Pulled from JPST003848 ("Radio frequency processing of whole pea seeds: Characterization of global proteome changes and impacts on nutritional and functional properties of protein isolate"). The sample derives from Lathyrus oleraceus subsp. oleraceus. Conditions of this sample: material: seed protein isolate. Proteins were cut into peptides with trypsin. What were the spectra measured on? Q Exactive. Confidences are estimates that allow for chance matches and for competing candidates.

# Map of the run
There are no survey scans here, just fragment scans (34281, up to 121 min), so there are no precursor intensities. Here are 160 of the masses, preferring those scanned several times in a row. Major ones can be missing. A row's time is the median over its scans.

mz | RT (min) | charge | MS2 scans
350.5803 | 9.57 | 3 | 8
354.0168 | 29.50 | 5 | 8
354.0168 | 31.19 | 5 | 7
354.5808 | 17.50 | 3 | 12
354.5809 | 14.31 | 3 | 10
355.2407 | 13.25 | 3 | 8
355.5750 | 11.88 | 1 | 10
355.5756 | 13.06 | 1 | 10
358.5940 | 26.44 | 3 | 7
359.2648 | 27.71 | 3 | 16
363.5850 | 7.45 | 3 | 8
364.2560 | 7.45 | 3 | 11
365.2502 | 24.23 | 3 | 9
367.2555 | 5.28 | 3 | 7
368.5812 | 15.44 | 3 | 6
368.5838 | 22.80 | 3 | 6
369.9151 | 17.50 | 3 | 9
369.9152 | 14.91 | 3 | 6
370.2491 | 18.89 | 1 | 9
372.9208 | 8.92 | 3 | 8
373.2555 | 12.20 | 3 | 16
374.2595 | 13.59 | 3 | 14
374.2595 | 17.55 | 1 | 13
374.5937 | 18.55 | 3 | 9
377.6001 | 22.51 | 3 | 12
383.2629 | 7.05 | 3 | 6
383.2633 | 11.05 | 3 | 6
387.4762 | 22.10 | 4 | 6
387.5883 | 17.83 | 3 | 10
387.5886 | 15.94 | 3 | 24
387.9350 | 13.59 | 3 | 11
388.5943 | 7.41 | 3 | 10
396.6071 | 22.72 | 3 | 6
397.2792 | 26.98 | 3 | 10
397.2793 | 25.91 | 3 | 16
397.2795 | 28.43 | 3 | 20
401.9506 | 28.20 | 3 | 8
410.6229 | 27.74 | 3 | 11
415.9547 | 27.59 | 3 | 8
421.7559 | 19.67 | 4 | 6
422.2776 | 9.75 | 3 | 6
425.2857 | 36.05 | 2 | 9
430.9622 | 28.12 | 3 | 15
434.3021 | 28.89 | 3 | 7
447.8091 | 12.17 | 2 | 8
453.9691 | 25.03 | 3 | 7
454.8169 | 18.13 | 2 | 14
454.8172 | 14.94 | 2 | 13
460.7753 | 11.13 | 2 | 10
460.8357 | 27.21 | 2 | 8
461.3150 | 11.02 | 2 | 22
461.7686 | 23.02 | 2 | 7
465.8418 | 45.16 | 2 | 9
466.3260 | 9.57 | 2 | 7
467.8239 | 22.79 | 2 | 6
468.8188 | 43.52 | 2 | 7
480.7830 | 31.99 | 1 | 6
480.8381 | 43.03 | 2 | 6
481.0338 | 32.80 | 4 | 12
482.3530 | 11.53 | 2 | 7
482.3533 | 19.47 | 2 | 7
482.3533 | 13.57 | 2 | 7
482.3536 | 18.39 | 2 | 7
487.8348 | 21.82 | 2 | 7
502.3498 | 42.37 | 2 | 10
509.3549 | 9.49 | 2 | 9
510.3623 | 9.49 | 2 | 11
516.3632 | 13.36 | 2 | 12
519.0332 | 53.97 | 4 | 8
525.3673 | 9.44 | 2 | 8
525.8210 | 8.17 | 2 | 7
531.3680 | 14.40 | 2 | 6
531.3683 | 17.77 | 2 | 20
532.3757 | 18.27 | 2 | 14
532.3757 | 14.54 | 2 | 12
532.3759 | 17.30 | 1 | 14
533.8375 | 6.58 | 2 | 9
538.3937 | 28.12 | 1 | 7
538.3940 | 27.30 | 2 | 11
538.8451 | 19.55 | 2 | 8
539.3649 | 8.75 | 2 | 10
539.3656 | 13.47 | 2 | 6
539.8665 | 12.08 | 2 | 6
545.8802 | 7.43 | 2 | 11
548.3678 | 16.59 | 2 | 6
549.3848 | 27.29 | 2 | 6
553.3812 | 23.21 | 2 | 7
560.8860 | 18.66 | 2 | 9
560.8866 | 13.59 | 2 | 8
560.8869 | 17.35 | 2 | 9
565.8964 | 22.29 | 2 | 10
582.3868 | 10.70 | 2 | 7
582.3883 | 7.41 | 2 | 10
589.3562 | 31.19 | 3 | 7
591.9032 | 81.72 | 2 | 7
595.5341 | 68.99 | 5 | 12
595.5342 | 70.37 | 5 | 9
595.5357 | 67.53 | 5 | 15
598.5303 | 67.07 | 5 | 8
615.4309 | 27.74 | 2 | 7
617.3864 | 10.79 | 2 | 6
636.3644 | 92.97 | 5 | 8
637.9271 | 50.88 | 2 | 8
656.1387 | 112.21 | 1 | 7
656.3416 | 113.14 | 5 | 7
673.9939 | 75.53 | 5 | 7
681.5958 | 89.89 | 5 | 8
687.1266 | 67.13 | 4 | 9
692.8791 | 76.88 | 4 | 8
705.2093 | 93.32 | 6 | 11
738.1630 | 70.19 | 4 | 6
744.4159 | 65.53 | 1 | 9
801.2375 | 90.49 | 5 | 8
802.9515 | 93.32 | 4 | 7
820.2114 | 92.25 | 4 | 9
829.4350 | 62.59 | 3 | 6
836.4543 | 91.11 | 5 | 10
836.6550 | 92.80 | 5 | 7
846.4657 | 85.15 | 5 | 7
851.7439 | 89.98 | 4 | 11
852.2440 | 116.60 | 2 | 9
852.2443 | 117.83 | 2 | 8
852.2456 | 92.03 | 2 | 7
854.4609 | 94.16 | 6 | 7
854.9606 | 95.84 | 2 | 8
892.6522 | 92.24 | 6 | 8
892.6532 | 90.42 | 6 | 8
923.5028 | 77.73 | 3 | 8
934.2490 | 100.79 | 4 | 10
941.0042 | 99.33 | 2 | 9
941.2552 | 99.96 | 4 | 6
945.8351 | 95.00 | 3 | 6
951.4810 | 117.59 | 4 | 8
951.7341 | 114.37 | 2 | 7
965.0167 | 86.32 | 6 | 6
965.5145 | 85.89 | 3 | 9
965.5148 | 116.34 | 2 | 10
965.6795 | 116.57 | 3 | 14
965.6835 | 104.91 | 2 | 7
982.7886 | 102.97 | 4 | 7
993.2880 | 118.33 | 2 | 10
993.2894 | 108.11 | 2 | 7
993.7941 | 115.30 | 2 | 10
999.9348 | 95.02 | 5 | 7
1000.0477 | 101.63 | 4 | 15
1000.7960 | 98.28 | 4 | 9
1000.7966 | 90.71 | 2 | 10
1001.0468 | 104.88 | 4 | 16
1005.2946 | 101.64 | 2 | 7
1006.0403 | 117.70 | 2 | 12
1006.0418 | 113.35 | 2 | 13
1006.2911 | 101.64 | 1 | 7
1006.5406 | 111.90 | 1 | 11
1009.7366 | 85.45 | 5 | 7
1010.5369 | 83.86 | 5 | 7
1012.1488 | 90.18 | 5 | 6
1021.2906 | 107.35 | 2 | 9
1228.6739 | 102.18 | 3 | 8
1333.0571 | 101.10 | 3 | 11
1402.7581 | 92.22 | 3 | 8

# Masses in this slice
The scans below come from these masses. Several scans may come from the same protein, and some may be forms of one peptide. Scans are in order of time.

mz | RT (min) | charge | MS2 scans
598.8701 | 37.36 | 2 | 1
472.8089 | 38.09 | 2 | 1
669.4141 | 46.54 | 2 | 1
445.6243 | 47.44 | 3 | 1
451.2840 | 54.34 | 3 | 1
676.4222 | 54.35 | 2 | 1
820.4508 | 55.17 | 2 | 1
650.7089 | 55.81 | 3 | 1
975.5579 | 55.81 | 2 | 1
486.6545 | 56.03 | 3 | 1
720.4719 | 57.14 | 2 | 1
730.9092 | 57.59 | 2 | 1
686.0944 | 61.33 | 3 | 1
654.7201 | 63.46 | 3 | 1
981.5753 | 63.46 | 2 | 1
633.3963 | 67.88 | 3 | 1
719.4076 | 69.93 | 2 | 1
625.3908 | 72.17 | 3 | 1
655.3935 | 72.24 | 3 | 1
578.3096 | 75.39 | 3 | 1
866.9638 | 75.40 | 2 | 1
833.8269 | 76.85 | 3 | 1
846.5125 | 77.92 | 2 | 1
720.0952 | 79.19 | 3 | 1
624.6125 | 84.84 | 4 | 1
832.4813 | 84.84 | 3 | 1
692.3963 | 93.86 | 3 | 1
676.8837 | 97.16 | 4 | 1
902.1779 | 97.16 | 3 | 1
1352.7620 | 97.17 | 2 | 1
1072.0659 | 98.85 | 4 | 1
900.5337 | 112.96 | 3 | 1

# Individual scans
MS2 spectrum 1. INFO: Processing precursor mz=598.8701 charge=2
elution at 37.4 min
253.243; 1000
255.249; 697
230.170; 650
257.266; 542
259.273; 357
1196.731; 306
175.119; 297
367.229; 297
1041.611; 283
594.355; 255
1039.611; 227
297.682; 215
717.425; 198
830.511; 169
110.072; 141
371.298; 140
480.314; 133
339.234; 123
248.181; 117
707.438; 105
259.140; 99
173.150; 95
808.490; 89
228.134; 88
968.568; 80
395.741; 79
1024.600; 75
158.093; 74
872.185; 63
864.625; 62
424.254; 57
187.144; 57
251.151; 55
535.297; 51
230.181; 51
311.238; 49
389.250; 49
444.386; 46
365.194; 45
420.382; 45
Fragment matches: y1 at 175.119, y3 at 389.250, y6 at 717.425, y7 at 830.511, b1 at 367.229, b2 at 480.314, b3 at 594.355, b4 at 707.438, b5 at 808.490, y1-NH3 at 158.093, y2-NH3 at 259.140, b5-H2O 2+ at 395.741, a1 at 339.234, precursor at 1196.731, immonium H at 110.072, intact tag at 230.170
Plausible peptides:
- (tmt)-HLNITLTR [99%]

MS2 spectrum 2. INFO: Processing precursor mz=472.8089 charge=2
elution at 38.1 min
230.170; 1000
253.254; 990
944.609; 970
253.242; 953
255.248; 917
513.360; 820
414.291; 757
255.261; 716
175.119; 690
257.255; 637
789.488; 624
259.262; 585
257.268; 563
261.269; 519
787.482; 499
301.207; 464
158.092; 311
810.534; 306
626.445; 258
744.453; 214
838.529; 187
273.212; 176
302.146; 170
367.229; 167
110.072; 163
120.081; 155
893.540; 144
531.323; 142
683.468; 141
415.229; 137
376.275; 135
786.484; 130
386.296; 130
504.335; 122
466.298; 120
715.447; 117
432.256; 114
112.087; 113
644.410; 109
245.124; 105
Fragment matches: y1 at 175.119, y4 at 432.256, y5 at 531.323, y6 at 644.410, b1 at 301.207, b2 at 414.291, b3 at 513.360, b4 at 626.445, b5 at 683.468, y1-NH3 at 158.092, y2-NH3 at 245.124, y3-NH3 at 302.146, y4-NH3 at 415.229, a1 at 273.212, a2 at 386.296, precursor at 944.609, immonium R-NH3 at 112.087, intact tag at 230.170
Plausible peptides:
- (tmt)-AIVLGSR [50%]
- (tmt)-ALVLGSR [50%]
Mass alone cannot separate the I and L versions.

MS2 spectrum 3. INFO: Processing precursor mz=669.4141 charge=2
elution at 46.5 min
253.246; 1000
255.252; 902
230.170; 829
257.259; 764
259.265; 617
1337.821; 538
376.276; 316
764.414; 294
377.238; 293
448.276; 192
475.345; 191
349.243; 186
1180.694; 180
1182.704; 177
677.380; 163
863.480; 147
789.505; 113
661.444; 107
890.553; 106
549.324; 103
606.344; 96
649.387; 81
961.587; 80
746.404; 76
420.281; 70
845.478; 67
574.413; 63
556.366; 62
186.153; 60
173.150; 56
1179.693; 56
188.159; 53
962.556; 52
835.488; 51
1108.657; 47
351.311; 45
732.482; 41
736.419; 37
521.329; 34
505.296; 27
Fragment matches: y1 at 376.276, y2 at 475.345, y3 at 574.413, y4 at 661.444, y5 at 732.482, y6 at 789.505, y7 at 890.553, y8 at 961.587, b1 at 377.238, b2 at 448.276, b3 at 549.324, b4 at 606.344, b5 at 677.380, b6 at 764.414, b7 at 863.480, b8 at 962.556, b6-H2O at 746.404, b7-H2O at 845.478, a1 at 349.243, a2 at 420.281, a3 at 521.329, a5 at 649.387, a6 at 736.419, a7 at 835.488, precursor at 1337.821, intact tag at 230.170
Plausible peptides:
- (tmt)-FATGASVVK(tmt) [99%]

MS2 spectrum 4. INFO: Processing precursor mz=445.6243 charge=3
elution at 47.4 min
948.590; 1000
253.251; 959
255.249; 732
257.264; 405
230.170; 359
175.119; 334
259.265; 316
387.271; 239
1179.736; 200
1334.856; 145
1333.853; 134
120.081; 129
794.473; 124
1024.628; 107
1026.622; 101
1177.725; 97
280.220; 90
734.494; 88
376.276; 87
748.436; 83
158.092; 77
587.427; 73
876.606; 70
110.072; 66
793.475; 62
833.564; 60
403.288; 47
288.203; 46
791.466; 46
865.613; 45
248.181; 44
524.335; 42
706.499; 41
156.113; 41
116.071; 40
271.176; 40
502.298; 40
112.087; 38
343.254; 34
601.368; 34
Fragment matches: y1 at 175.119, y2 at 288.203, y3 at 387.271, y4 at 502.298, y5 at 601.368, y6 at 748.436, b1 at 587.427, b2 at 734.494, b3 at 833.564, b4 at 948.590, b5 2+ at 524.335, y1-NH3 at 158.092, y2-NH3 at 271.176, a2 at 706.499, precursor at 1334.856, immonium R-NH3 at 112.087, immonium F at 120.081, intact tag at 230.170
Plausible peptides:
- (tmt)-K(tmt)FVDVLR [99%]

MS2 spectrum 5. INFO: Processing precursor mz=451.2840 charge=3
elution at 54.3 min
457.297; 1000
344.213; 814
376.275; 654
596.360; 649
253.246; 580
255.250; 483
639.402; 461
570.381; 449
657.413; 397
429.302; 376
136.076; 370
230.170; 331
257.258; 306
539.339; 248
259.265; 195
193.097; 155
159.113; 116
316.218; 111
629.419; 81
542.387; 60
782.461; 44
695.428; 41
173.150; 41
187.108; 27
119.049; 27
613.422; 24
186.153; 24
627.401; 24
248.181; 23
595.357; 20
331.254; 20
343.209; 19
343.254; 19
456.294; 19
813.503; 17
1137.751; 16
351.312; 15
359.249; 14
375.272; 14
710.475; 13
Fragment matches: y1 at 376.275, y2 at 539.339, y3 at 596.360, y4 at 695.428, y5 at 782.461, b1 at 344.213, b2 at 457.297, b3 at 570.381, b4 at 657.413, b6 at 813.503, y1-NH3 at 359.249, b4-H2O at 639.402, a1 at 316.218, a2 at 429.302, a3 at 542.387, a4 at 629.419, int(SV-CO) at 159.113, int(SV) at 187.108, immonium Y at 136.076, intact tag at 230.170
Plausible peptides:
- (tmt)-NLLSVGYK(tmt) [99%]

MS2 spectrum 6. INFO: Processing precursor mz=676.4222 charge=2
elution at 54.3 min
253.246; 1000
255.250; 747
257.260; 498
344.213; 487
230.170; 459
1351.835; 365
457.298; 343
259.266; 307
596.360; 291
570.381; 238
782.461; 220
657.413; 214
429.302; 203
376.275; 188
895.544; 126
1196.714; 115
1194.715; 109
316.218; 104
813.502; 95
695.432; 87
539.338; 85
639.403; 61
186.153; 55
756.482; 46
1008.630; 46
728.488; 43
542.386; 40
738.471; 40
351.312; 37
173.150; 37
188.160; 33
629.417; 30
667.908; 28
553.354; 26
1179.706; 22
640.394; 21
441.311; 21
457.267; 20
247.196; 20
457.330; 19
Same neutral mass as scan 5, at another charge and at about the same time. Recurring here: that scan's b3, b4, b6, y1, y2, y3, y4 and y5.
Fragment matches: y1 at 376.275, y2 at 539.338, y3 at 596.360, y4 at 695.432, y5 at 782.461, y6 at 895.544, y7 at 1008.630, b1 at 344.213, b2 at 457.298, b3 at 570.381, b4 at 657.413, b5 at 756.482, b6 at 813.502, b3-NH3 at 553.354, b4-H2O at 639.403, b5-H2O at 738.471, a1 at 316.218, a2 at 429.302, a3 at 542.386, a4 at 629.417, a5 at 728.488, precursor-NH3 2+ at 667.908, precursor at 1351.835, intact tag at 230.170
Plausible peptides:
- (tmt)-NLLSVGYK(tmt) [99%]

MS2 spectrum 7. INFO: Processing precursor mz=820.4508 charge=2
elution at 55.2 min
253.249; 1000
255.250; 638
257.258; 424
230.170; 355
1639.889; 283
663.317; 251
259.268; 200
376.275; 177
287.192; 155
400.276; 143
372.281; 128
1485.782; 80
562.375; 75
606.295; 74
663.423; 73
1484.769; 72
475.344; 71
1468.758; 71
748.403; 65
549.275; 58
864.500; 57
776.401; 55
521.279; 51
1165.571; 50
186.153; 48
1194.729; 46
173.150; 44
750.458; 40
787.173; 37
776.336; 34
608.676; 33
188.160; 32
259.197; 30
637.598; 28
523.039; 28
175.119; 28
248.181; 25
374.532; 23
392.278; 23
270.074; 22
Fragment matches: y1 at 376.275, y2 at 475.344, y3 at 562.375, y4 at 663.423, y5 at 750.458, y6 at 864.500, b1 at 287.192, b2 at 400.276, b3 at 549.275, b4 at 606.295, b5 at 663.317, b6 at 776.401, a1 at 259.197, a2 at 372.281, a3 at 521.279, a6 at 748.403, precursor at 1639.889, intact tag at 230.170
Plausible peptides:
- [+229.1629]-GLC[+45.9877]GGINSTSVK[+229.1629] [90%]

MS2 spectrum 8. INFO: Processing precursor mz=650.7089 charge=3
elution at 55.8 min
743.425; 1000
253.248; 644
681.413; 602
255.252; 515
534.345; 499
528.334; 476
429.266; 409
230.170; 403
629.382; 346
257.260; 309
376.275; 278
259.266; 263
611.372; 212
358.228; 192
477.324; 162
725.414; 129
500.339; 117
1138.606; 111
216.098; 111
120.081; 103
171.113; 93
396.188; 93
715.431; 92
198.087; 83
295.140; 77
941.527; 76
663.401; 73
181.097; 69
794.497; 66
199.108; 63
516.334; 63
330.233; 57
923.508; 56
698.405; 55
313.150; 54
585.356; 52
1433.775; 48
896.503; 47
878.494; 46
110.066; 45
Fragment matches: y1 at 376.275, y2 at 477.324, y3 at 534.345, y4 at 681.413, y5 at 794.497, b1 at 358.228, b2 at 429.266, b3 at 528.334, b4 at 629.382, b5 at 743.425, b7 at 941.527, y3-H2O at 516.334, y4-H2O at 663.401, b4-H2O at 611.372, b5-H2O at 725.414, b7-H2O at 923.508, b9-H2O at 1138.606, a1 at 330.233, a3 at 500.339, a5 at 715.431, int(AV) at 171.113, int(PT-H2O) at 181.097, int(TN-H2O) at 198.087, int(PT) at 199.108, int(TN) at 216.098, int(TNP-H2O) at 295.140, int(TNP) at 313.150, immonium F at 120.081, intact tag at 230.170
Plausible peptides:
- (tmt)-QAVTNPTNTLFGTK(tmt) [99%]

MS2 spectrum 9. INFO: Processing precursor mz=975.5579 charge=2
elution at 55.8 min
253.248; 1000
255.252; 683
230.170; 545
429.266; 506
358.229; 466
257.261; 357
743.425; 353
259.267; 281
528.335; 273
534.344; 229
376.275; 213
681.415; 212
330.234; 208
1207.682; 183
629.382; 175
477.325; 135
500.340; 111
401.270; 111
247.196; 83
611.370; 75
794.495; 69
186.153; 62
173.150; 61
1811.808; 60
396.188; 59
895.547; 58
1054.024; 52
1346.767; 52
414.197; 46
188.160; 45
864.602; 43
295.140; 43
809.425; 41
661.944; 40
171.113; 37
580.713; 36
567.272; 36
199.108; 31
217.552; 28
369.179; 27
The same neutral mass as scan 8, at another charge and at about the same time. Shared peaks include scan 8's b3, b4, b5, y1, y2, y3, y4 and y5.
Fragment matches: y1 at 376.275, y2 at 477.325, y3 at 534.344, y4 at 681.415, y5 at 794.495, y6 at 895.547, y9 at 1207.682, b1 at 358.229, b2 at 429.266, b3 at 528.335, b4 at 629.382, b5 at 743.425, b4-H2O at 611.370, a1 at 330.234, a2 at 401.270, a3 at 500.340, int(AV) at 171.113, int(PT) at 199.108, int(TNPT) at 414.197, intact tag at 230.170
Plausible peptides:
- (tmt)-QAVTNPTNTLFGTK(tmt) [99%]

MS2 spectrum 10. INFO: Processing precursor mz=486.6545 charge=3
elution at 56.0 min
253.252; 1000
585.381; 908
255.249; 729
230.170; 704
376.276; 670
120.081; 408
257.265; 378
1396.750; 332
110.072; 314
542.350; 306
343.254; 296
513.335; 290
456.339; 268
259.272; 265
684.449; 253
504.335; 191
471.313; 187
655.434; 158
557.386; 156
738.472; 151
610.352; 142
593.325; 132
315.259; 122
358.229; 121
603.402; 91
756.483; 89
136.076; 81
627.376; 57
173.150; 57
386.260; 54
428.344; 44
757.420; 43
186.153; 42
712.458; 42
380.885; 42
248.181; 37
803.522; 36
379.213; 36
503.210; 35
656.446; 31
Fragment matches: y1 at 376.276, y2 at 504.335, y3 at 603.402, y5 at 803.522, b1 at 358.229, b2 at 471.313, b3 at 542.350, b4 at 655.434, b5 at 756.483, b5-H2O at 738.472, intact tag at 230.170
Plausible peptides:
- (tmt)-QLALTVVQK(tmt) [99%]

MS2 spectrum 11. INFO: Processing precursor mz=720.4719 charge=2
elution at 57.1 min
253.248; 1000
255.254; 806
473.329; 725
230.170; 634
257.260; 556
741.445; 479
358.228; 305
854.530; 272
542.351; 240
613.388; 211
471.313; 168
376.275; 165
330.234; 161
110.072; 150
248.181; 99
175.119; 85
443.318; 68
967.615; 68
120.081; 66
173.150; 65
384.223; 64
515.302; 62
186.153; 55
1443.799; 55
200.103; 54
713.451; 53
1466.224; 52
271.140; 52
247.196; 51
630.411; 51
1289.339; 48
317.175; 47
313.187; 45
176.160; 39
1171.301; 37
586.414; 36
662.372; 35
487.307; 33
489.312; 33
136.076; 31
Fragment matches: y1 at 376.275, y2 at 473.329, y3 at 586.414, b1 at 358.228, b2 at 471.313, b3 at 542.351, b4 at 613.388, b5 at 741.445, b6 at 854.530, b7 at 967.615, a1 at 330.234, a2 at 443.318, a5 at 713.451, int(AAQ) at 271.140, int(AQL) at 313.187, int(LAAQ) at 384.223, intact tag at 230.170
Plausible peptides:
- (tmt)-QLAAQLIPK(tmt) [99%]

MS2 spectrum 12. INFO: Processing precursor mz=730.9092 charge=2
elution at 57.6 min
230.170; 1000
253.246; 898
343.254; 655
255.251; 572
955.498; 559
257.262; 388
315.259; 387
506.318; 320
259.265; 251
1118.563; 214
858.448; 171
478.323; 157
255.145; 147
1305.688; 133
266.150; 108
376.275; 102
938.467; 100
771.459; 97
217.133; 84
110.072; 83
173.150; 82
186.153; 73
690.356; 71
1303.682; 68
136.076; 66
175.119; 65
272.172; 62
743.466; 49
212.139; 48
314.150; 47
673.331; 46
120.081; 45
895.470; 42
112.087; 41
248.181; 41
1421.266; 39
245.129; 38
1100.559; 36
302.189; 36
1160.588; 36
Fragment matches: y1 at 175.119, y2 at 272.172, y6 at 690.356, y8 at 858.448, y9 at 955.498, y10 at 1118.563, b1 at 343.254, b2 at 506.318, b5 at 771.459, y2-NH3 at 255.145, y6-NH3 at 673.331, y9-NH3 at 938.467, y10-H2O at 1100.559, a1 at 315.259, a2 at 478.323, a5 at 743.466, int(PF-CO) at 217.133, int(PF) at 245.129, int(PPA) at 266.150, immonium R-NH3 at 112.087, immonium F at 120.081, immonium Y at 136.076, intact tag at 230.170
Plausible peptides:
- (tmt)-LYPPAPFSSPR [99%]

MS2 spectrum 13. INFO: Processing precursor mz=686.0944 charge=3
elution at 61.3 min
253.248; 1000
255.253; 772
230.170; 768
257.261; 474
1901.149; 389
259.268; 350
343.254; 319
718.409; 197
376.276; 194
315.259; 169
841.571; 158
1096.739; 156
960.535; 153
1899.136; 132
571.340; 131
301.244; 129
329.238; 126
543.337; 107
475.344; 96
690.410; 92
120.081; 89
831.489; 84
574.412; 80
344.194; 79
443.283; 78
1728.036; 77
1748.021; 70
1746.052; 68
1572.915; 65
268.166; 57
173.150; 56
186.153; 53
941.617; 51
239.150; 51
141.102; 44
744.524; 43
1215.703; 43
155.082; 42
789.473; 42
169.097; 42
Fragment matches: y1 at 376.276, y2 at 475.344, y3 at 574.412, y5 at 744.524, y6 at 841.571, y8 at 1096.739, y13 at 1728.036, b1 at 329.238, b2 at 443.283, b3 at 571.340, b4 at 718.409, b5 at 831.489, b6 at 960.535, b8 at 1215.703, a1 at 301.244, a4 at 690.410, int(PGI) at 268.166, immonium F at 120.081, intact tag at 230.170
Plausible peptides:
- (tmt)-VNQFIEVRPGIVVK(tmt) [99%]

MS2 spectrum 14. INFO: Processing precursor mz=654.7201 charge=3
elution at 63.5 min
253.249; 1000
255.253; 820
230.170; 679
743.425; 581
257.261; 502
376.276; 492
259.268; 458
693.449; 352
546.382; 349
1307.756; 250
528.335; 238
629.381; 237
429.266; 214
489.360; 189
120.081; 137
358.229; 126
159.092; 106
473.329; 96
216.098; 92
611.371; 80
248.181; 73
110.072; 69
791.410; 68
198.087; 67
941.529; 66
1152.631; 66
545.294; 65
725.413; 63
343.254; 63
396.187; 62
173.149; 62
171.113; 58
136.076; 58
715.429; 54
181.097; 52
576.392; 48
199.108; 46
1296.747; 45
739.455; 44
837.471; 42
Fragment matches: y1 at 376.276, y2 at 489.360, y3 at 546.382, y4 at 693.449, b1 at 358.229, b2 at 429.266, b3 at 528.335, b4 at 629.381, b5 at 743.425, b7 at 941.529, b4-H2O at 611.371, b5-H2O at 725.413, a5 at 715.429, immonium F at 120.081, intact tag at 230.170
Plausible peptides:
- (tmt)-QAVTNPTNTLFGIK(tmt) [99%]

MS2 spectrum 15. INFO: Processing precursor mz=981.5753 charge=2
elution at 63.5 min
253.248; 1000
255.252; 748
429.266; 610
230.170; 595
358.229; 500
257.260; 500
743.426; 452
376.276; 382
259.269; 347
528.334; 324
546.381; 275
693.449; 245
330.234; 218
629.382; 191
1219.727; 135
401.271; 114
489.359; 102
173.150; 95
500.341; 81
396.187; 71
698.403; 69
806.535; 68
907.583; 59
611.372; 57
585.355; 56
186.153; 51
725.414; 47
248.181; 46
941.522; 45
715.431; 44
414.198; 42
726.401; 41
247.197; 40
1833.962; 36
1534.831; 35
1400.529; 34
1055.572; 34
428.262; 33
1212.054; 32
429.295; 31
The same neutral mass as scan 14, at another charge and at about the same time. The peaks in common include that scan's b3, b4, b5, b7, y1, y2, y3 and y4.
Fragment matches: y1 at 376.276, y2 at 489.359, y3 at 546.381, y4 at 693.449, y5 at 806.535, y6 at 907.583, y9 at 1219.727, b1 at 358.229, b2 at 429.266, b3 at 528.334, b4 at 629.382, b5 at 743.426, b7 at 941.522, b8 at 1055.572, b4-H2O at 611.372, b5-H2O at 725.414, b5-NH3 at 726.401, a1 at 330.234, a2 at 401.271, a3 at 500.341, a5 at 715.431, int(TNPT) at 414.198, intact tag at 230.170
Plausible peptides:
- (tmt)-QAVTNPTNTLFGIK(tmt) [99%]

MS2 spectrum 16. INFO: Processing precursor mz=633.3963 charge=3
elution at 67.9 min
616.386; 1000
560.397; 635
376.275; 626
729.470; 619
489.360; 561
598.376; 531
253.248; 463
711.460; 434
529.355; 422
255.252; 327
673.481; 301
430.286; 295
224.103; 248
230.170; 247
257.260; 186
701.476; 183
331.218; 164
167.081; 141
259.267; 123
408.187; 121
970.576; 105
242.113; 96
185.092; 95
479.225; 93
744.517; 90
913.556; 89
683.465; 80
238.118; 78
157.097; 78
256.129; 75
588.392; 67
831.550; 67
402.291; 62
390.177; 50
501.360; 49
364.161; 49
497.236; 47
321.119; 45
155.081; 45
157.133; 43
Fragment matches: y1 at 376.275, y2 at 489.360, y3 at 560.397, y4 at 673.481, y5 at 744.517, y6 at 831.550, b1 at 331.218, b2 at 430.286, b3 at 529.355, b4 at 616.386, b5 at 729.470, b7 at 913.556, b8 at 970.576, b4-H2O at 598.376, b5-H2O at 711.460, a2 at 402.291, a3 at 501.360, a4 at 588.392, a5 at 701.476, int(GP) at 155.081, int(PS-CO) at 157.097, int(PS-H2O) at 167.081, int(PS) at 185.092, int(PSG-H2O) at 224.103, int(PSA-H2O) at 238.118, int(PSG) at 242.113, int(PSA) at 256.129, int(PSGPSA) at 497.236, intact tag at 230.170
Plausible peptides:
- (tmt)-TVVSIPSGPSALAIK(tmt) [99%]

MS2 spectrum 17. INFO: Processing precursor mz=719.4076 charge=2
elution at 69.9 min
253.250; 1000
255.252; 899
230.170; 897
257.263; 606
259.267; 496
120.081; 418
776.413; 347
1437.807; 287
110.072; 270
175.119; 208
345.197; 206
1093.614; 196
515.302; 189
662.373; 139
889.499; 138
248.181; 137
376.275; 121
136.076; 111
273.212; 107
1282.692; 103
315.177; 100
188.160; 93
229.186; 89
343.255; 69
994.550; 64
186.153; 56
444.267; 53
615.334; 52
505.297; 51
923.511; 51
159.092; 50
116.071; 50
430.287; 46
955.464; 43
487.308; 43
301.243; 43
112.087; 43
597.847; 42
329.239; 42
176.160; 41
Fragment matches: y1 at 175.119, y8 at 923.511, y9 at 994.550, y10 at 1093.614, b1 at 345.197, b2 at 444.267, b3 at 515.302, b4 at 662.373, b5 at 776.413, b6 at 889.499, a3 at 487.308, precursor at 1437.807, immonium R-NH3 at 112.087, immonium F at 120.081, intact tag at 230.170
Plausible peptides:
- (tmt)-DVAFNLFVAGR [99%]

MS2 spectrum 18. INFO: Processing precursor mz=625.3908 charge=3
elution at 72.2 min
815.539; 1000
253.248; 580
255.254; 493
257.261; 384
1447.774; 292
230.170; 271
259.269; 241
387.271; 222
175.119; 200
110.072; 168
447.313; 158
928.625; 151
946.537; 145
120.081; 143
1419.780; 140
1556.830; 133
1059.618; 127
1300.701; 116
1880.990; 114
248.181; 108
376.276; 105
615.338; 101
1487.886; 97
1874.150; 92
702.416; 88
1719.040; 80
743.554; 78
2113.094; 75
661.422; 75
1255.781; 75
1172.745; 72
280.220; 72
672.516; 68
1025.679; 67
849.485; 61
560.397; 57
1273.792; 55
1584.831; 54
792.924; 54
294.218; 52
Fragment matches: y1 at 175.119, y3 at 387.271, y6 at 702.416, y7 at 849.485, y8 at 946.537, y9 at 1059.618, b1 2+ at 294.218, b3 at 815.539, b4 at 928.625, b5 at 1025.679, b6 at 1172.745, b7 at 1273.792, b9 at 1487.886, b7-H2O at 1255.781, a2 at 672.516, precursor at 1874.150, immonium F at 120.081, intact tag at 230.170
Plausible peptides:
- (tmt)-K(tmt)IDLPFTVDLVR [99%]

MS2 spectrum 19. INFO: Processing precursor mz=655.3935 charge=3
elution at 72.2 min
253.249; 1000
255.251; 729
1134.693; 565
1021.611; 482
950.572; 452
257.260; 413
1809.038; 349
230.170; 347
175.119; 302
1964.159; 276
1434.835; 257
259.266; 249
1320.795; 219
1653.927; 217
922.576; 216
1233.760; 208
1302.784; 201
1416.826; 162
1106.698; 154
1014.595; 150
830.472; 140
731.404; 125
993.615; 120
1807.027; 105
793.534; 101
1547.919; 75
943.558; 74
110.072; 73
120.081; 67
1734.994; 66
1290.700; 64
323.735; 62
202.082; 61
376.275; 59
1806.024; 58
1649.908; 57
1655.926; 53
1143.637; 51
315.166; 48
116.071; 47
Fragment matches: y1 at 175.119, y6 at 731.404, y7 at 830.472, y8 at 943.558, y9 at 1014.595, y10 at 1143.637, y11 at 1290.700, b4 at 950.572, b5 at 1021.611, b6 at 1134.693, b7 at 1233.760, b8 at 1320.795, b9 at 1434.835, b10 at 1547.919, b8-H2O at 1302.784, b9-H2O at 1416.826, a3 at 793.534, a4 at 922.576, a5 at 993.615, a6 at 1106.698, precursor at 1964.159, int(SN) at 202.082, int(SNL) at 315.166, immonium F at 120.081, intact tag at 230.170
Plausible peptides:
- (tmt)-SK(tmt)FEALVSNLIER [99%]

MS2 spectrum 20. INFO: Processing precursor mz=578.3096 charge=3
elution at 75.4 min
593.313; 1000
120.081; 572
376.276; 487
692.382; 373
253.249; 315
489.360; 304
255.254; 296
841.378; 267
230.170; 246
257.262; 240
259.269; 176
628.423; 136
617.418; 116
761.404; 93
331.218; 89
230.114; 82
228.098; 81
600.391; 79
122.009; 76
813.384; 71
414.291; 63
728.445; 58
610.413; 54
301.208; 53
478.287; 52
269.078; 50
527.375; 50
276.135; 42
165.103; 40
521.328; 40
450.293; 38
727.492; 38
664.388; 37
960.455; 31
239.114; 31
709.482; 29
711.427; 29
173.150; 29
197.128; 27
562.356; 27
Fragment matches: y1 at 376.276, y2 at 489.360, y3 at 617.418, b1 at 331.218, b2 at 478.287, b3 at 593.313, b4 at 692.382, b5 at 841.378, y3-NH3 at 600.391, y4-NH3 at 728.445, a2 at 450.293, a4 at 664.388, a5 at 813.384, int(FQ) at 276.135, immonium F at 120.081, intact tag at 230.170
Plausible peptides:
- [+229.1629]-TFDVC[+45.9877]FQQLK[+229.1629] [90%]

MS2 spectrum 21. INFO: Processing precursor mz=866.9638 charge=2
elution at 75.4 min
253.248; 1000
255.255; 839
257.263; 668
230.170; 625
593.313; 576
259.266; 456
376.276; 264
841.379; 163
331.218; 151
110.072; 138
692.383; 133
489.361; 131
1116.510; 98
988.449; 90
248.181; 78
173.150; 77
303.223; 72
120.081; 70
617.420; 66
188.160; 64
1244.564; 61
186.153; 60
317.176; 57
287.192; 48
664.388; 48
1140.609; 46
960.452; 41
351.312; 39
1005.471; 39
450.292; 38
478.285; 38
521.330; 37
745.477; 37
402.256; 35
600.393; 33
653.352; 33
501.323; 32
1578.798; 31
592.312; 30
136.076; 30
The same neutral mass as scan 20, in a different charge state and at about the same time. The peaks in common include that scan's b1, b2, b3, b4, b5, y1, y2 and y3.
Fragment matches: y1 at 376.276, y2 at 489.361, y3 at 617.420, y4 at 745.477, y7 at 1140.609, b1 at 331.218, b2 at 478.285, b3 at 593.313, b4 at 692.383, b5 at 841.379, b6 at 988.449, b7 at 1116.510, b8 at 1244.564, y3-NH3 at 600.393, a1 at 303.223, a2 at 450.292, a4 at 664.388, a6 at 960.452, immonium F at 120.081, intact tag at 230.170
Plausible peptides:
- [+229.1629]-TFDVC[+45.9877]FQQLK[+229.1629] [90%]

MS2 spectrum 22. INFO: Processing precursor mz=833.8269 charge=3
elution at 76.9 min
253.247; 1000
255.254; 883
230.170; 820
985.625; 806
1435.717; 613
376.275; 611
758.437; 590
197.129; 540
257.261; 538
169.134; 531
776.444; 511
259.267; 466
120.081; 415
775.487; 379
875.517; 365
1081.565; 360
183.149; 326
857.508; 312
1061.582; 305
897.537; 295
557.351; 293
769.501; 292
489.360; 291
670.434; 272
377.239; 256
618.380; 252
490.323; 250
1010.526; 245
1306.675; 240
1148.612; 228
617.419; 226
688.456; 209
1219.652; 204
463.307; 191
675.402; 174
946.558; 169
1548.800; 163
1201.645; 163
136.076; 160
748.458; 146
Fragment matches: y1 at 376.275, y2 at 489.360, y3 at 617.419, y4 at 688.456, y5 at 775.487, y7 at 985.625, b1 at 377.239, b2 at 490.323, b3 at 618.380, b4 at 675.402, b5 at 776.444, b6 at 875.517, b7 at 946.558, b8 at 1061.582, b9 at 1148.612, b10 at 1219.652, b5-H2O at 758.437, b6-H2O at 857.508, b10-H2O at 1201.645, a5 at 748.458, int(PV-CO) at 169.134, int(PV) at 197.129, immonium F at 120.081, intact tag at 230.170
Plausible peptides:
- (tmt)-FIQGTVADSAPVVPISAQLK(tmt) [99%]

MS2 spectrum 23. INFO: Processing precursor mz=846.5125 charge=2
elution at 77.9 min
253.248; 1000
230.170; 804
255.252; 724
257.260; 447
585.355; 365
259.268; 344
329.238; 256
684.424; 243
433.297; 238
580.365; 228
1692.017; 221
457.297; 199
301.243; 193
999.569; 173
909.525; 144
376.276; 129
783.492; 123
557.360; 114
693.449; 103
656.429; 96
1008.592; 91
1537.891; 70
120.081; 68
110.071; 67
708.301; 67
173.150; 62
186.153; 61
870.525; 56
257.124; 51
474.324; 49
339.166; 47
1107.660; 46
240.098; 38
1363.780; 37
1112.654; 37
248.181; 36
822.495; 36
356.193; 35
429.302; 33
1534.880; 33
Fragment matches: y1 at 376.276, y2 at 433.297, y3 at 580.365, y4 at 693.449, y5 at 822.495, y6 at 909.525, y7 at 1008.592, y8 at 1107.660, y10 at 1363.780, b1 at 329.238, b2 at 457.297, b3 at 585.355, b4 at 684.424, b5 at 783.492, b6 at 870.525, b7 at 999.569, b8 at 1112.654, a1 at 301.243, a2 at 429.302, a3 at 557.360, a4 at 656.429, precursor at 1692.017, int(QQ) at 257.124, int(QQV) at 356.193, immonium F at 120.081, intact tag at 230.170
Plausible peptides:
- (tmt)-VQQVVSEIFGK(tmt) [99%]

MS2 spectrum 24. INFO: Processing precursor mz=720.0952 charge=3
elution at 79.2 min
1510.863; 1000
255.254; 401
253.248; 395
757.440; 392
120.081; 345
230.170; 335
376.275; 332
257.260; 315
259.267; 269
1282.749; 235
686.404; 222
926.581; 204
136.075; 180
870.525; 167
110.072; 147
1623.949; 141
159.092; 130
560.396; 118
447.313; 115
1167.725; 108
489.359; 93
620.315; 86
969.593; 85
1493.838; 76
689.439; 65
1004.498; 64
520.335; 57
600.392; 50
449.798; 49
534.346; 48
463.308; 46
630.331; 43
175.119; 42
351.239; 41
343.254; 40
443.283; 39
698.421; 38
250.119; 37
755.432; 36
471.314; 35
Fragment matches: y1 at 376.275, y2 at 447.313, y3 at 560.396, y4 at 689.439, b1 at 343.254, b3 at 471.314, b5 at 686.404, b6 at 757.440, b7 at 870.525, b8 at 969.593, immonium W at 159.092, intact tag at 230.170
Plausible peptides:
- (tmt)-LGATNALVLSNWELAK(tmt) [99%]

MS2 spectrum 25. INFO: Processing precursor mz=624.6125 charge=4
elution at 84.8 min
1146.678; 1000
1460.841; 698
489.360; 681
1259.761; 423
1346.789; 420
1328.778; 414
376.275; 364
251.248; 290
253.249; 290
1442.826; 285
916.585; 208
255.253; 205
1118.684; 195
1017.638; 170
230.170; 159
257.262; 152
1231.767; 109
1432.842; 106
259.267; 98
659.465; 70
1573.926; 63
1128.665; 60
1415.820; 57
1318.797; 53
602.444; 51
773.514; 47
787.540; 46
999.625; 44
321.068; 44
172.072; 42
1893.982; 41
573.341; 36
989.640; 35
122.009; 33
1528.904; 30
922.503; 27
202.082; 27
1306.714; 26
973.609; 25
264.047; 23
Fragment matches: y1 at 376.275, y2 at 489.360, y3 at 602.444, y4 at 659.465, y5 at 773.514, y6 at 922.503, b3 at 787.540, b4 at 916.585, b5 at 1017.638, b6 at 1146.678, b7 at 1259.761, b8 at 1346.789, b9 at 1460.841, b10 at 1573.926, b13 at 1893.982, b5-H2O at 999.625, b6-H2O at 1128.665, b8-H2O at 1328.778, b9-H2O at 1442.826, a5 at 989.640, a6 at 1118.684, a7 at 1231.767, a8 at 1318.797, a9 at 1432.842, int(NG) at 172.072, int(SN) at 202.082, int(C[+45.9877]N) at 264.047, int(C[+45.9877]NG) at 321.068, intact tag at 230.170
Plausible peptides:
- [+229.1629]-SK[+229.1629]IETELSNIC[+45.9877]NGILK[+229.1629] [90%]

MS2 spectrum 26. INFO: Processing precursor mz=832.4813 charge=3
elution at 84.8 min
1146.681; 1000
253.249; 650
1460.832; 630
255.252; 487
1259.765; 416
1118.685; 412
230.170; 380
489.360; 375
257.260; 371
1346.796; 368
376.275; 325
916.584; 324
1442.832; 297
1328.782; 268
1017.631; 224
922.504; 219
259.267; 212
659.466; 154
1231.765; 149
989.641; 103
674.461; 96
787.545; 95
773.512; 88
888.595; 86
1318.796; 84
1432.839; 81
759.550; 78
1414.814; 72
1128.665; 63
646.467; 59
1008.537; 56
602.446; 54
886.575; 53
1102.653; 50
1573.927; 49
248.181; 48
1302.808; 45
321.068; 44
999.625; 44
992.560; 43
Same neutral mass as scan 25, in a different charge state and at about the same time. Shared peaks include scan 25's b9, b10, y1, y2, y3, y4, y5 and y6.
Fragment matches: y1 at 376.275, y2 at 489.360, y3 at 602.446, y4 at 659.466, y5 at 773.512, y6 at 922.504, b2 at 674.461, b3 at 787.545, b4 at 916.584, b5 at 1017.631, b6 at 1146.681, b7 at 1259.765, b8 at 1346.796, b9 at 1460.832, b10 at 1573.927, b5-H2O at 999.625, b6-H2O at 1128.665, b8-H2O at 1328.782, b9-H2O at 1442.832, a2 at 646.467, a3 at 759.550, a4 at 888.595, a5 at 989.641, a6 at 1118.685, a7 at 1231.765, a8 at 1318.796, a9 at 1432.839, int(C[+45.9877]NG) at 321.068, intact tag at 230.170
Plausible peptides:
- [+229.1629]-SK[+229.1629]IETELSNIC[+45.9877]NGILK[+229.1629] [90%]

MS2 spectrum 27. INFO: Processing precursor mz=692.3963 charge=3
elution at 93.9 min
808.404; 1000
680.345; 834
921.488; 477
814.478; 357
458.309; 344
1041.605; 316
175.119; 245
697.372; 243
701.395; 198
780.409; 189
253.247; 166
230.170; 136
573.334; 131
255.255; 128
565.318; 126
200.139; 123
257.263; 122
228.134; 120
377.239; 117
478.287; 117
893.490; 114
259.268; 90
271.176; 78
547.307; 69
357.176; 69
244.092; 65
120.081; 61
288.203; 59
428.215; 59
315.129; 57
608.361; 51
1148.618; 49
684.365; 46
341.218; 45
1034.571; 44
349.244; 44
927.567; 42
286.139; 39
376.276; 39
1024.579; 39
Fragment matches: y1 at 175.119, y2 at 288.203, y4 at 458.309, y5 at 573.334, y6 at 701.395, y7 at 814.478, y8 at 927.567, y9 at 1041.605, b1 at 377.239, b2 at 478.287, b3 at 565.318, b4 at 680.345, b5 at 808.404, b6 at 921.488, b7 at 1034.571, b8 at 1148.618, y2-NH3 at 271.176, y6-NH3 at 684.365, y9-NH3 at 1024.579, b3-H2O at 547.307, a1 at 349.244, a5 at 780.409, a6 at 893.490, int(IN-CO) at 200.139, int(IN) at 228.134, int(DQ) at 244.092, int(DAV) at 286.139, int(QDA) at 315.129, int(LIN) at 341.218, int(DQL) at 357.176, int(LQDA) at 428.215, immonium F at 120.081, intact tag at 230.170
Plausible peptides:
- (tmt)-FTSDQLINILQDAVIR [99%]

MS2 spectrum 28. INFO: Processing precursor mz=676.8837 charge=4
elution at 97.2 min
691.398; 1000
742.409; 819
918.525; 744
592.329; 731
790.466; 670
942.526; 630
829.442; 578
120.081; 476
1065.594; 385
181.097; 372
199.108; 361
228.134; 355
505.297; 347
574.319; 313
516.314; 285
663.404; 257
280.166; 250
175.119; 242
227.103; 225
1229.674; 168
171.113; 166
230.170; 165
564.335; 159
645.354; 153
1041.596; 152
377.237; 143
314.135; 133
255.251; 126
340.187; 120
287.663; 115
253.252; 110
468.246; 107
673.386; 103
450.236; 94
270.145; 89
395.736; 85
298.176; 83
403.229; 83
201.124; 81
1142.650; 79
Fragment matches: y1 at 175.119, y3 at 403.229, y4 at 516.314, y5 at 645.354, y6 at 742.409, y7 at 829.442, y8 at 942.526, y9 at 1041.596, y10 at 1142.650, y11 at 1229.674, b1 at 377.237, b2 at 505.297, b3 at 592.329, b4 at 691.398, b5 at 790.466, b6 at 918.525, b7 at 1065.594, b3-H2O at 574.319, b4-H2O at 673.386, a3 at 564.335, a4 at 663.404, int(PT-CO) at 171.113, int(PT-H2O) at 181.097, int(PT) at 199.108, int(TV) at 201.124, int(PE) at 227.103, int(VQ) at 228.134, int(PTV-H2O) at 280.166, int(PTV) at 298.176, int(SPE) at 314.135, int(PEI) at 340.187, immonium F at 120.081, intact tag at 230.170
Plausible peptides:
- (tmt)-FQSVVQFIPTVSTVLSPEIVER [99%]

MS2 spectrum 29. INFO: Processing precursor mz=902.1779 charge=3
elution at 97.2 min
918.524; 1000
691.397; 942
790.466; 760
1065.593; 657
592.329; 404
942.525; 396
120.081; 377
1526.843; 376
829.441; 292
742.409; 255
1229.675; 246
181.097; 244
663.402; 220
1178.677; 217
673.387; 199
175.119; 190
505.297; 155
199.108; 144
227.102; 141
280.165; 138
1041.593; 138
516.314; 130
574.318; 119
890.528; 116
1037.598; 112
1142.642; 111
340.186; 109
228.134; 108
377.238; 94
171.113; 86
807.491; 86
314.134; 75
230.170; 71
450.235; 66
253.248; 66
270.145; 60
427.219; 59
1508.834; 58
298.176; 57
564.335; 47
The same neutral mass as scan 28, at another charge and at about the same time. Recurring here: that scan's y1, y4, y6, y7, y8, y9, y10 and y11.
Fragment matches: y1 at 175.119, y4 at 516.314, y6 at 742.409, y7 at 829.441, y8 at 942.525, y9 at 1041.593, y10 at 1142.642, y11 at 1229.675, y14 at 1526.843, b1 at 377.238, b2 at 505.297, b3 at 592.329, b4 at 691.397, b5 at 790.466, b6 at 918.524, b7 at 1065.593, b8 at 1178.677, y14-H2O at 1508.834, b3-H2O at 574.318, b4-H2O at 673.387, a3 at 564.335, a4 at 663.402, a6 at 890.528, a7 at 1037.598, int(PT-CO) at 171.113, int(PT-H2O) at 181.097, int(PT) at 199.108, int(PE) at 227.102, int(VQ) at 228.134, int(PTV-H2O) at 280.165, int(PTV) at 298.176, int(SPE) at 314.134, int(PEI) at 340.186, int(LSPE) at 427.219, immonium F at 120.081, intact tag at 230.170
Plausible peptides:
- (tmt)-FQSVVQFIPTVSTVLSPEIVER [99%]

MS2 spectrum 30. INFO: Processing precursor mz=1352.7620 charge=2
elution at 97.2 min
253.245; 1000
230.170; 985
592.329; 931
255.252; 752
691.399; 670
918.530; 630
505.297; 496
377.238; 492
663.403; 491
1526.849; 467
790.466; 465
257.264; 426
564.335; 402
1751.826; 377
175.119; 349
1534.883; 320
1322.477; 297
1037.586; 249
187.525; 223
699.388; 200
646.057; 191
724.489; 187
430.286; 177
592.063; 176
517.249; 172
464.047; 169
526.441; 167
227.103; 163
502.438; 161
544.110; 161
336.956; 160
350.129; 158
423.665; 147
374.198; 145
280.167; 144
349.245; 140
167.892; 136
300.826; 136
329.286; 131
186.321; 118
Same neutral mass as scan 29, in a different charge state and at about the same time. Shared peaks include scan 29's b1, b2, b3, b4, b5, b6, y1 and y14.
Fragment matches: y1 at 175.119, y14 at 1526.849, b1 at 377.238, b2 at 505.297, b3 at 592.329, b4 at 691.399, b5 at 790.466, b6 at 918.530, a1 at 349.245, a3 at 564.335, a4 at 663.403, intact tag at 230.170
Plausible peptides:
- (tmt)-FQSVVQFIPTVSTVLSPEIVER [90%]

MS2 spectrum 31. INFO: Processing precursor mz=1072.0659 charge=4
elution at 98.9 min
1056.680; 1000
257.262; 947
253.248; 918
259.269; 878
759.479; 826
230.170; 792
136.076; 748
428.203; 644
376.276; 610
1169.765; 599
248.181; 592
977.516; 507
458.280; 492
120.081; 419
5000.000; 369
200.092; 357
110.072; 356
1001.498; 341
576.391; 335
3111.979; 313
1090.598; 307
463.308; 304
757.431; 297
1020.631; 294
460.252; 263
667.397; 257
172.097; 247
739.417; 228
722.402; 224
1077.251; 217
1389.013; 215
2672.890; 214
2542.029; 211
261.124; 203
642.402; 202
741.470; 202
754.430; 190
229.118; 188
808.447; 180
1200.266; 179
Fragment matches: y1 at 376.276, y3 at 576.391, y7 at 1020.631, b2 at 458.280, b5 at 757.431, b7 at 977.516, b8 at 1090.598, b5-H2O at 739.417, immonium H at 110.072, immonium F at 120.081, immonium Y at 136.076, intact tag at 230.170
Plausible peptides:
- (tmt)-IDPTTYGLITNPTLLEINSFSSHNMEFPYIASLK(tmt) [60%]

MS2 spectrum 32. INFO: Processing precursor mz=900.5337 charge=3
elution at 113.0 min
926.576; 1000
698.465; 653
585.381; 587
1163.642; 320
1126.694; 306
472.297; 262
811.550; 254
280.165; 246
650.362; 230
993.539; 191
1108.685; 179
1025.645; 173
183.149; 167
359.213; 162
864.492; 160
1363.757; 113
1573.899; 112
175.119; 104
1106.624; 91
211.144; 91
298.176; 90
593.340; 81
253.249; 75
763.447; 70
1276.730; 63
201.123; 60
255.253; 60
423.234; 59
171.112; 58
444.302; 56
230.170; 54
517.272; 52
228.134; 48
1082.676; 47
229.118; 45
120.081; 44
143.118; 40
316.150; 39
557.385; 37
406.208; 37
Fragment matches: y1 at 175.119, y3 at 423.234, y5 at 593.340, y6 at 650.362, y7 at 763.447, y8 at 864.492, y9 at 993.539, y10 at 1106.624, y11 at 1163.642, y12 at 1276.730, y13 at 1363.757, y15 at 1573.899, b1 at 359.213, b2 at 472.297, b3 at 585.381, b4 at 698.465, b5 at 811.550, b6 at 926.576, b7 at 1025.645, b8 at 1126.694, y3-NH3 at 406.208, b8-H2O at 1108.685, a2 at 444.302, a3 at 557.385, int(LG-CO) at 143.118, int(LG) at 171.112, int(PL-CO) at 183.149, int(VT) at 201.123, int(PL) at 211.144, int(LGG) at 228.134, int(LD) at 229.118, int(VTP-H2O) at 280.165, int(VTP) at 298.176, int(DVT) at 316.150, immonium F at 120.081, intact tag at 230.170
Plausible peptides:
- (tmt)-ELLLLDVTPLSLGIETLGGIFTR [99%]

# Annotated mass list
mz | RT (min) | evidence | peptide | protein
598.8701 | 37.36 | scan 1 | (tmt)-HLNITLTR | HSP1
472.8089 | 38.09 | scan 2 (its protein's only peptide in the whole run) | (tmt)-AIVLGSR (I or L uncertain) | Pleckstrin y domain-containing protein 1 (A0A9D4WTB7) (rests on one peptide)
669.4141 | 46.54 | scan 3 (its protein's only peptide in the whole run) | (tmt)-FATGASVVK(tmt) | Translation machinery-associated protein 22 (A0A9D5BLD0) (rests on one peptide)
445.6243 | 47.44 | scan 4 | (tmt)-K(tmt)FVDVLR | Fructose-bisphosphate aldolase (A0A9D4WGV9)
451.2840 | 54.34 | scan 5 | (tmt)-NLLSVGYK(tmt) | a variant or close relative of 14-3-3-like protein (P46266)
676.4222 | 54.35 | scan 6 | (tmt)-NLLSVGYK(tmt) | a variant or close relative of 14-3-3-like protein (P46266)
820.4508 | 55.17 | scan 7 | [+229.1629]-GLC[+45.9877]GGINSTSVK[+229.1629] | ATP synthase subunit gamma, mitochondrial (A0A9D4X9X4)
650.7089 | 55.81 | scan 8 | (tmt)-QAVTNPTNTLFGTK(tmt) | HSP1
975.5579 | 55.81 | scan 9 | (tmt)-QAVTNPTNTLFGTK(tmt) | HSP1
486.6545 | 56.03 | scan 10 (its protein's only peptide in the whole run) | (tmt)-QLALTVVQK(tmt) | WPP domain-containing protein (A0A9D5A7S2) (rests on one peptide)
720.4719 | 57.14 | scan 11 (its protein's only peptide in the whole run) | (tmt)-QLAAQLIPK(tmt) | Apoptosis inhibitor 5 (A0A9D4VMM3) (rests on one peptide)
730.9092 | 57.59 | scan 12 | (tmt)-LYPPAPFSSPR | CYP82A1
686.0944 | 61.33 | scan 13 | (tmt)-VNQFIEVRPGIVVK(tmt) | protein-synthesizing GTPase (A0A9D4YLI5)
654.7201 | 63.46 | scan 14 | (tmt)-QAVTNPTNTLFGIK(tmt) | a variant or close relative of HSP1
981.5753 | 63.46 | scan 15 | (tmt)-QAVTNPTNTLFGIK(tmt) | a variant or close relative of HSP1
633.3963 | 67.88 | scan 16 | (tmt)-TVVSIPSGPSALAIK(tmt) | Fructose-bisphosphate aldolase (A0A9D4WGV9)
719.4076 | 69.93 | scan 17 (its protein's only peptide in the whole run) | (tmt)-DVAFNLFVAGR | Cytochrome P450 (A0A9D5BEQ9) (rests on one peptide)
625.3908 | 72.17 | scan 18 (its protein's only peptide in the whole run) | (tmt)-K(tmt)IDLPFTVDLVR | Hypoxanthine phosphoribosyltransferase (A0A9D5A9P0) (rests on one peptide)
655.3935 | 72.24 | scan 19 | (tmt)-SK(tmt)FEALVSNLIER | a variant or close relative of HSP1
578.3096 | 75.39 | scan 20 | [+229.1629]-TFDVC[+45.9877]FQQLK[+229.1629] | Triosephosphate isomerase, chloroplastic (A0A9D5B0R7)
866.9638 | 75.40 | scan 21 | [+229.1629]-TFDVC[+45.9877]FQQLK[+229.1629] | Triosephosphate isomerase, chloroplastic (A0A9D5B0R7)
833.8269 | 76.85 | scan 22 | (tmt)-FIQGTVADSAPVVPISAQLK(tmt) | protein-synthesizing GTPase (A0A9D4YLI5)
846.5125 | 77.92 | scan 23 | (tmt)-VQQVVSEIFGK(tmt) | HSP1
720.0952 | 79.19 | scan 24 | (tmt)-LGATNALVLSNWELAK(tmt) | CYP82A1
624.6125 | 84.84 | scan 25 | [+229.1629]-SK[+229.1629]IETELSNIC[+45.9877]NGILK[+229.1629] | a variant or close relative of 14-3-3-like protein (P46266)
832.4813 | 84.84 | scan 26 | [+229.1629]-SK[+229.1629]IETELSNIC[+45.9877]NGILK[+229.1629] | a variant or close relative of 14-3-3-like protein (P46266)
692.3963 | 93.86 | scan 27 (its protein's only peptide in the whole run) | (tmt)-FTSDQLINILQDAVIR | RRM domain-containing protein (A0A9D5AVK0) (rests on one peptide)
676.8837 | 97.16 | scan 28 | (tmt)-FQSVVQFIPTVSTVLSPEIVER | ATP synthase subunit gamma, mitochondrial (A0A9D4X9X4)
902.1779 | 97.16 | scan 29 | (tmt)-FQSVVQFIPTVSTVLSPEIVER | ATP synthase subunit gamma, mitochondrial (A0A9D4X9X4)
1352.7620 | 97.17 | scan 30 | (tmt)-FQSVVQFIPTVSTVLSPEIVER | ATP synthase subunit gamma, mitochondrial (A0A9D4X9X4)
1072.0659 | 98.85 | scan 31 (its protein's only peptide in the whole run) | (tmt)-IDPTTYGLITNPTLLEINSFSSHNMEFPYIASLK(tmt) (uncertain) | Alpha-galactosidase (A0A9D4WSZ9), if the peptide is right (rests on one peptide)
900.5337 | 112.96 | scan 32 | (tmt)-ELLLLDVTPLSLGIETLGGIFTR | HSP1

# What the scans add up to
- Scans 1, 8, 9, 14, 15, 19, 23 and 32: 6 peptides of Heat shock 70 kDa protein, mitochondrial (HSP1, P37900) or of its close relatives.
- Scans 4 and 16: 2 peptides of Fructose-bisphosphate aldolase (KIW84_065976, A0A9D4WGV9). These scans cover residues 123-129 and 180-194 of its 390 residues.
- Scans 5, 6, 25 and 26: 2 peptides of 14-3-3-like protein (P46266) or of its close relatives.
- Scans 7, 28, 29 and 30: 2 peptides of ATP synthase subunit gamma, mitochondrial (KIW84_040333, A0A9D4X9X4). These scans cover residues 118-129 and 206-227 of its 326 residues.
- Scans 12 and 24: 2 peptides of Cytochrome P450 82A1 (CYP82A1, Q43068). These scans cover residues 76-91 and 401-411 of its 544 residues.
- Scans 13 and 22: 2 peptides of protein-synthesizing GTPase (KIW84_010180, A0A9D4YLI5). These scans cover residues 306-325 and 386-399 of its 570 residues.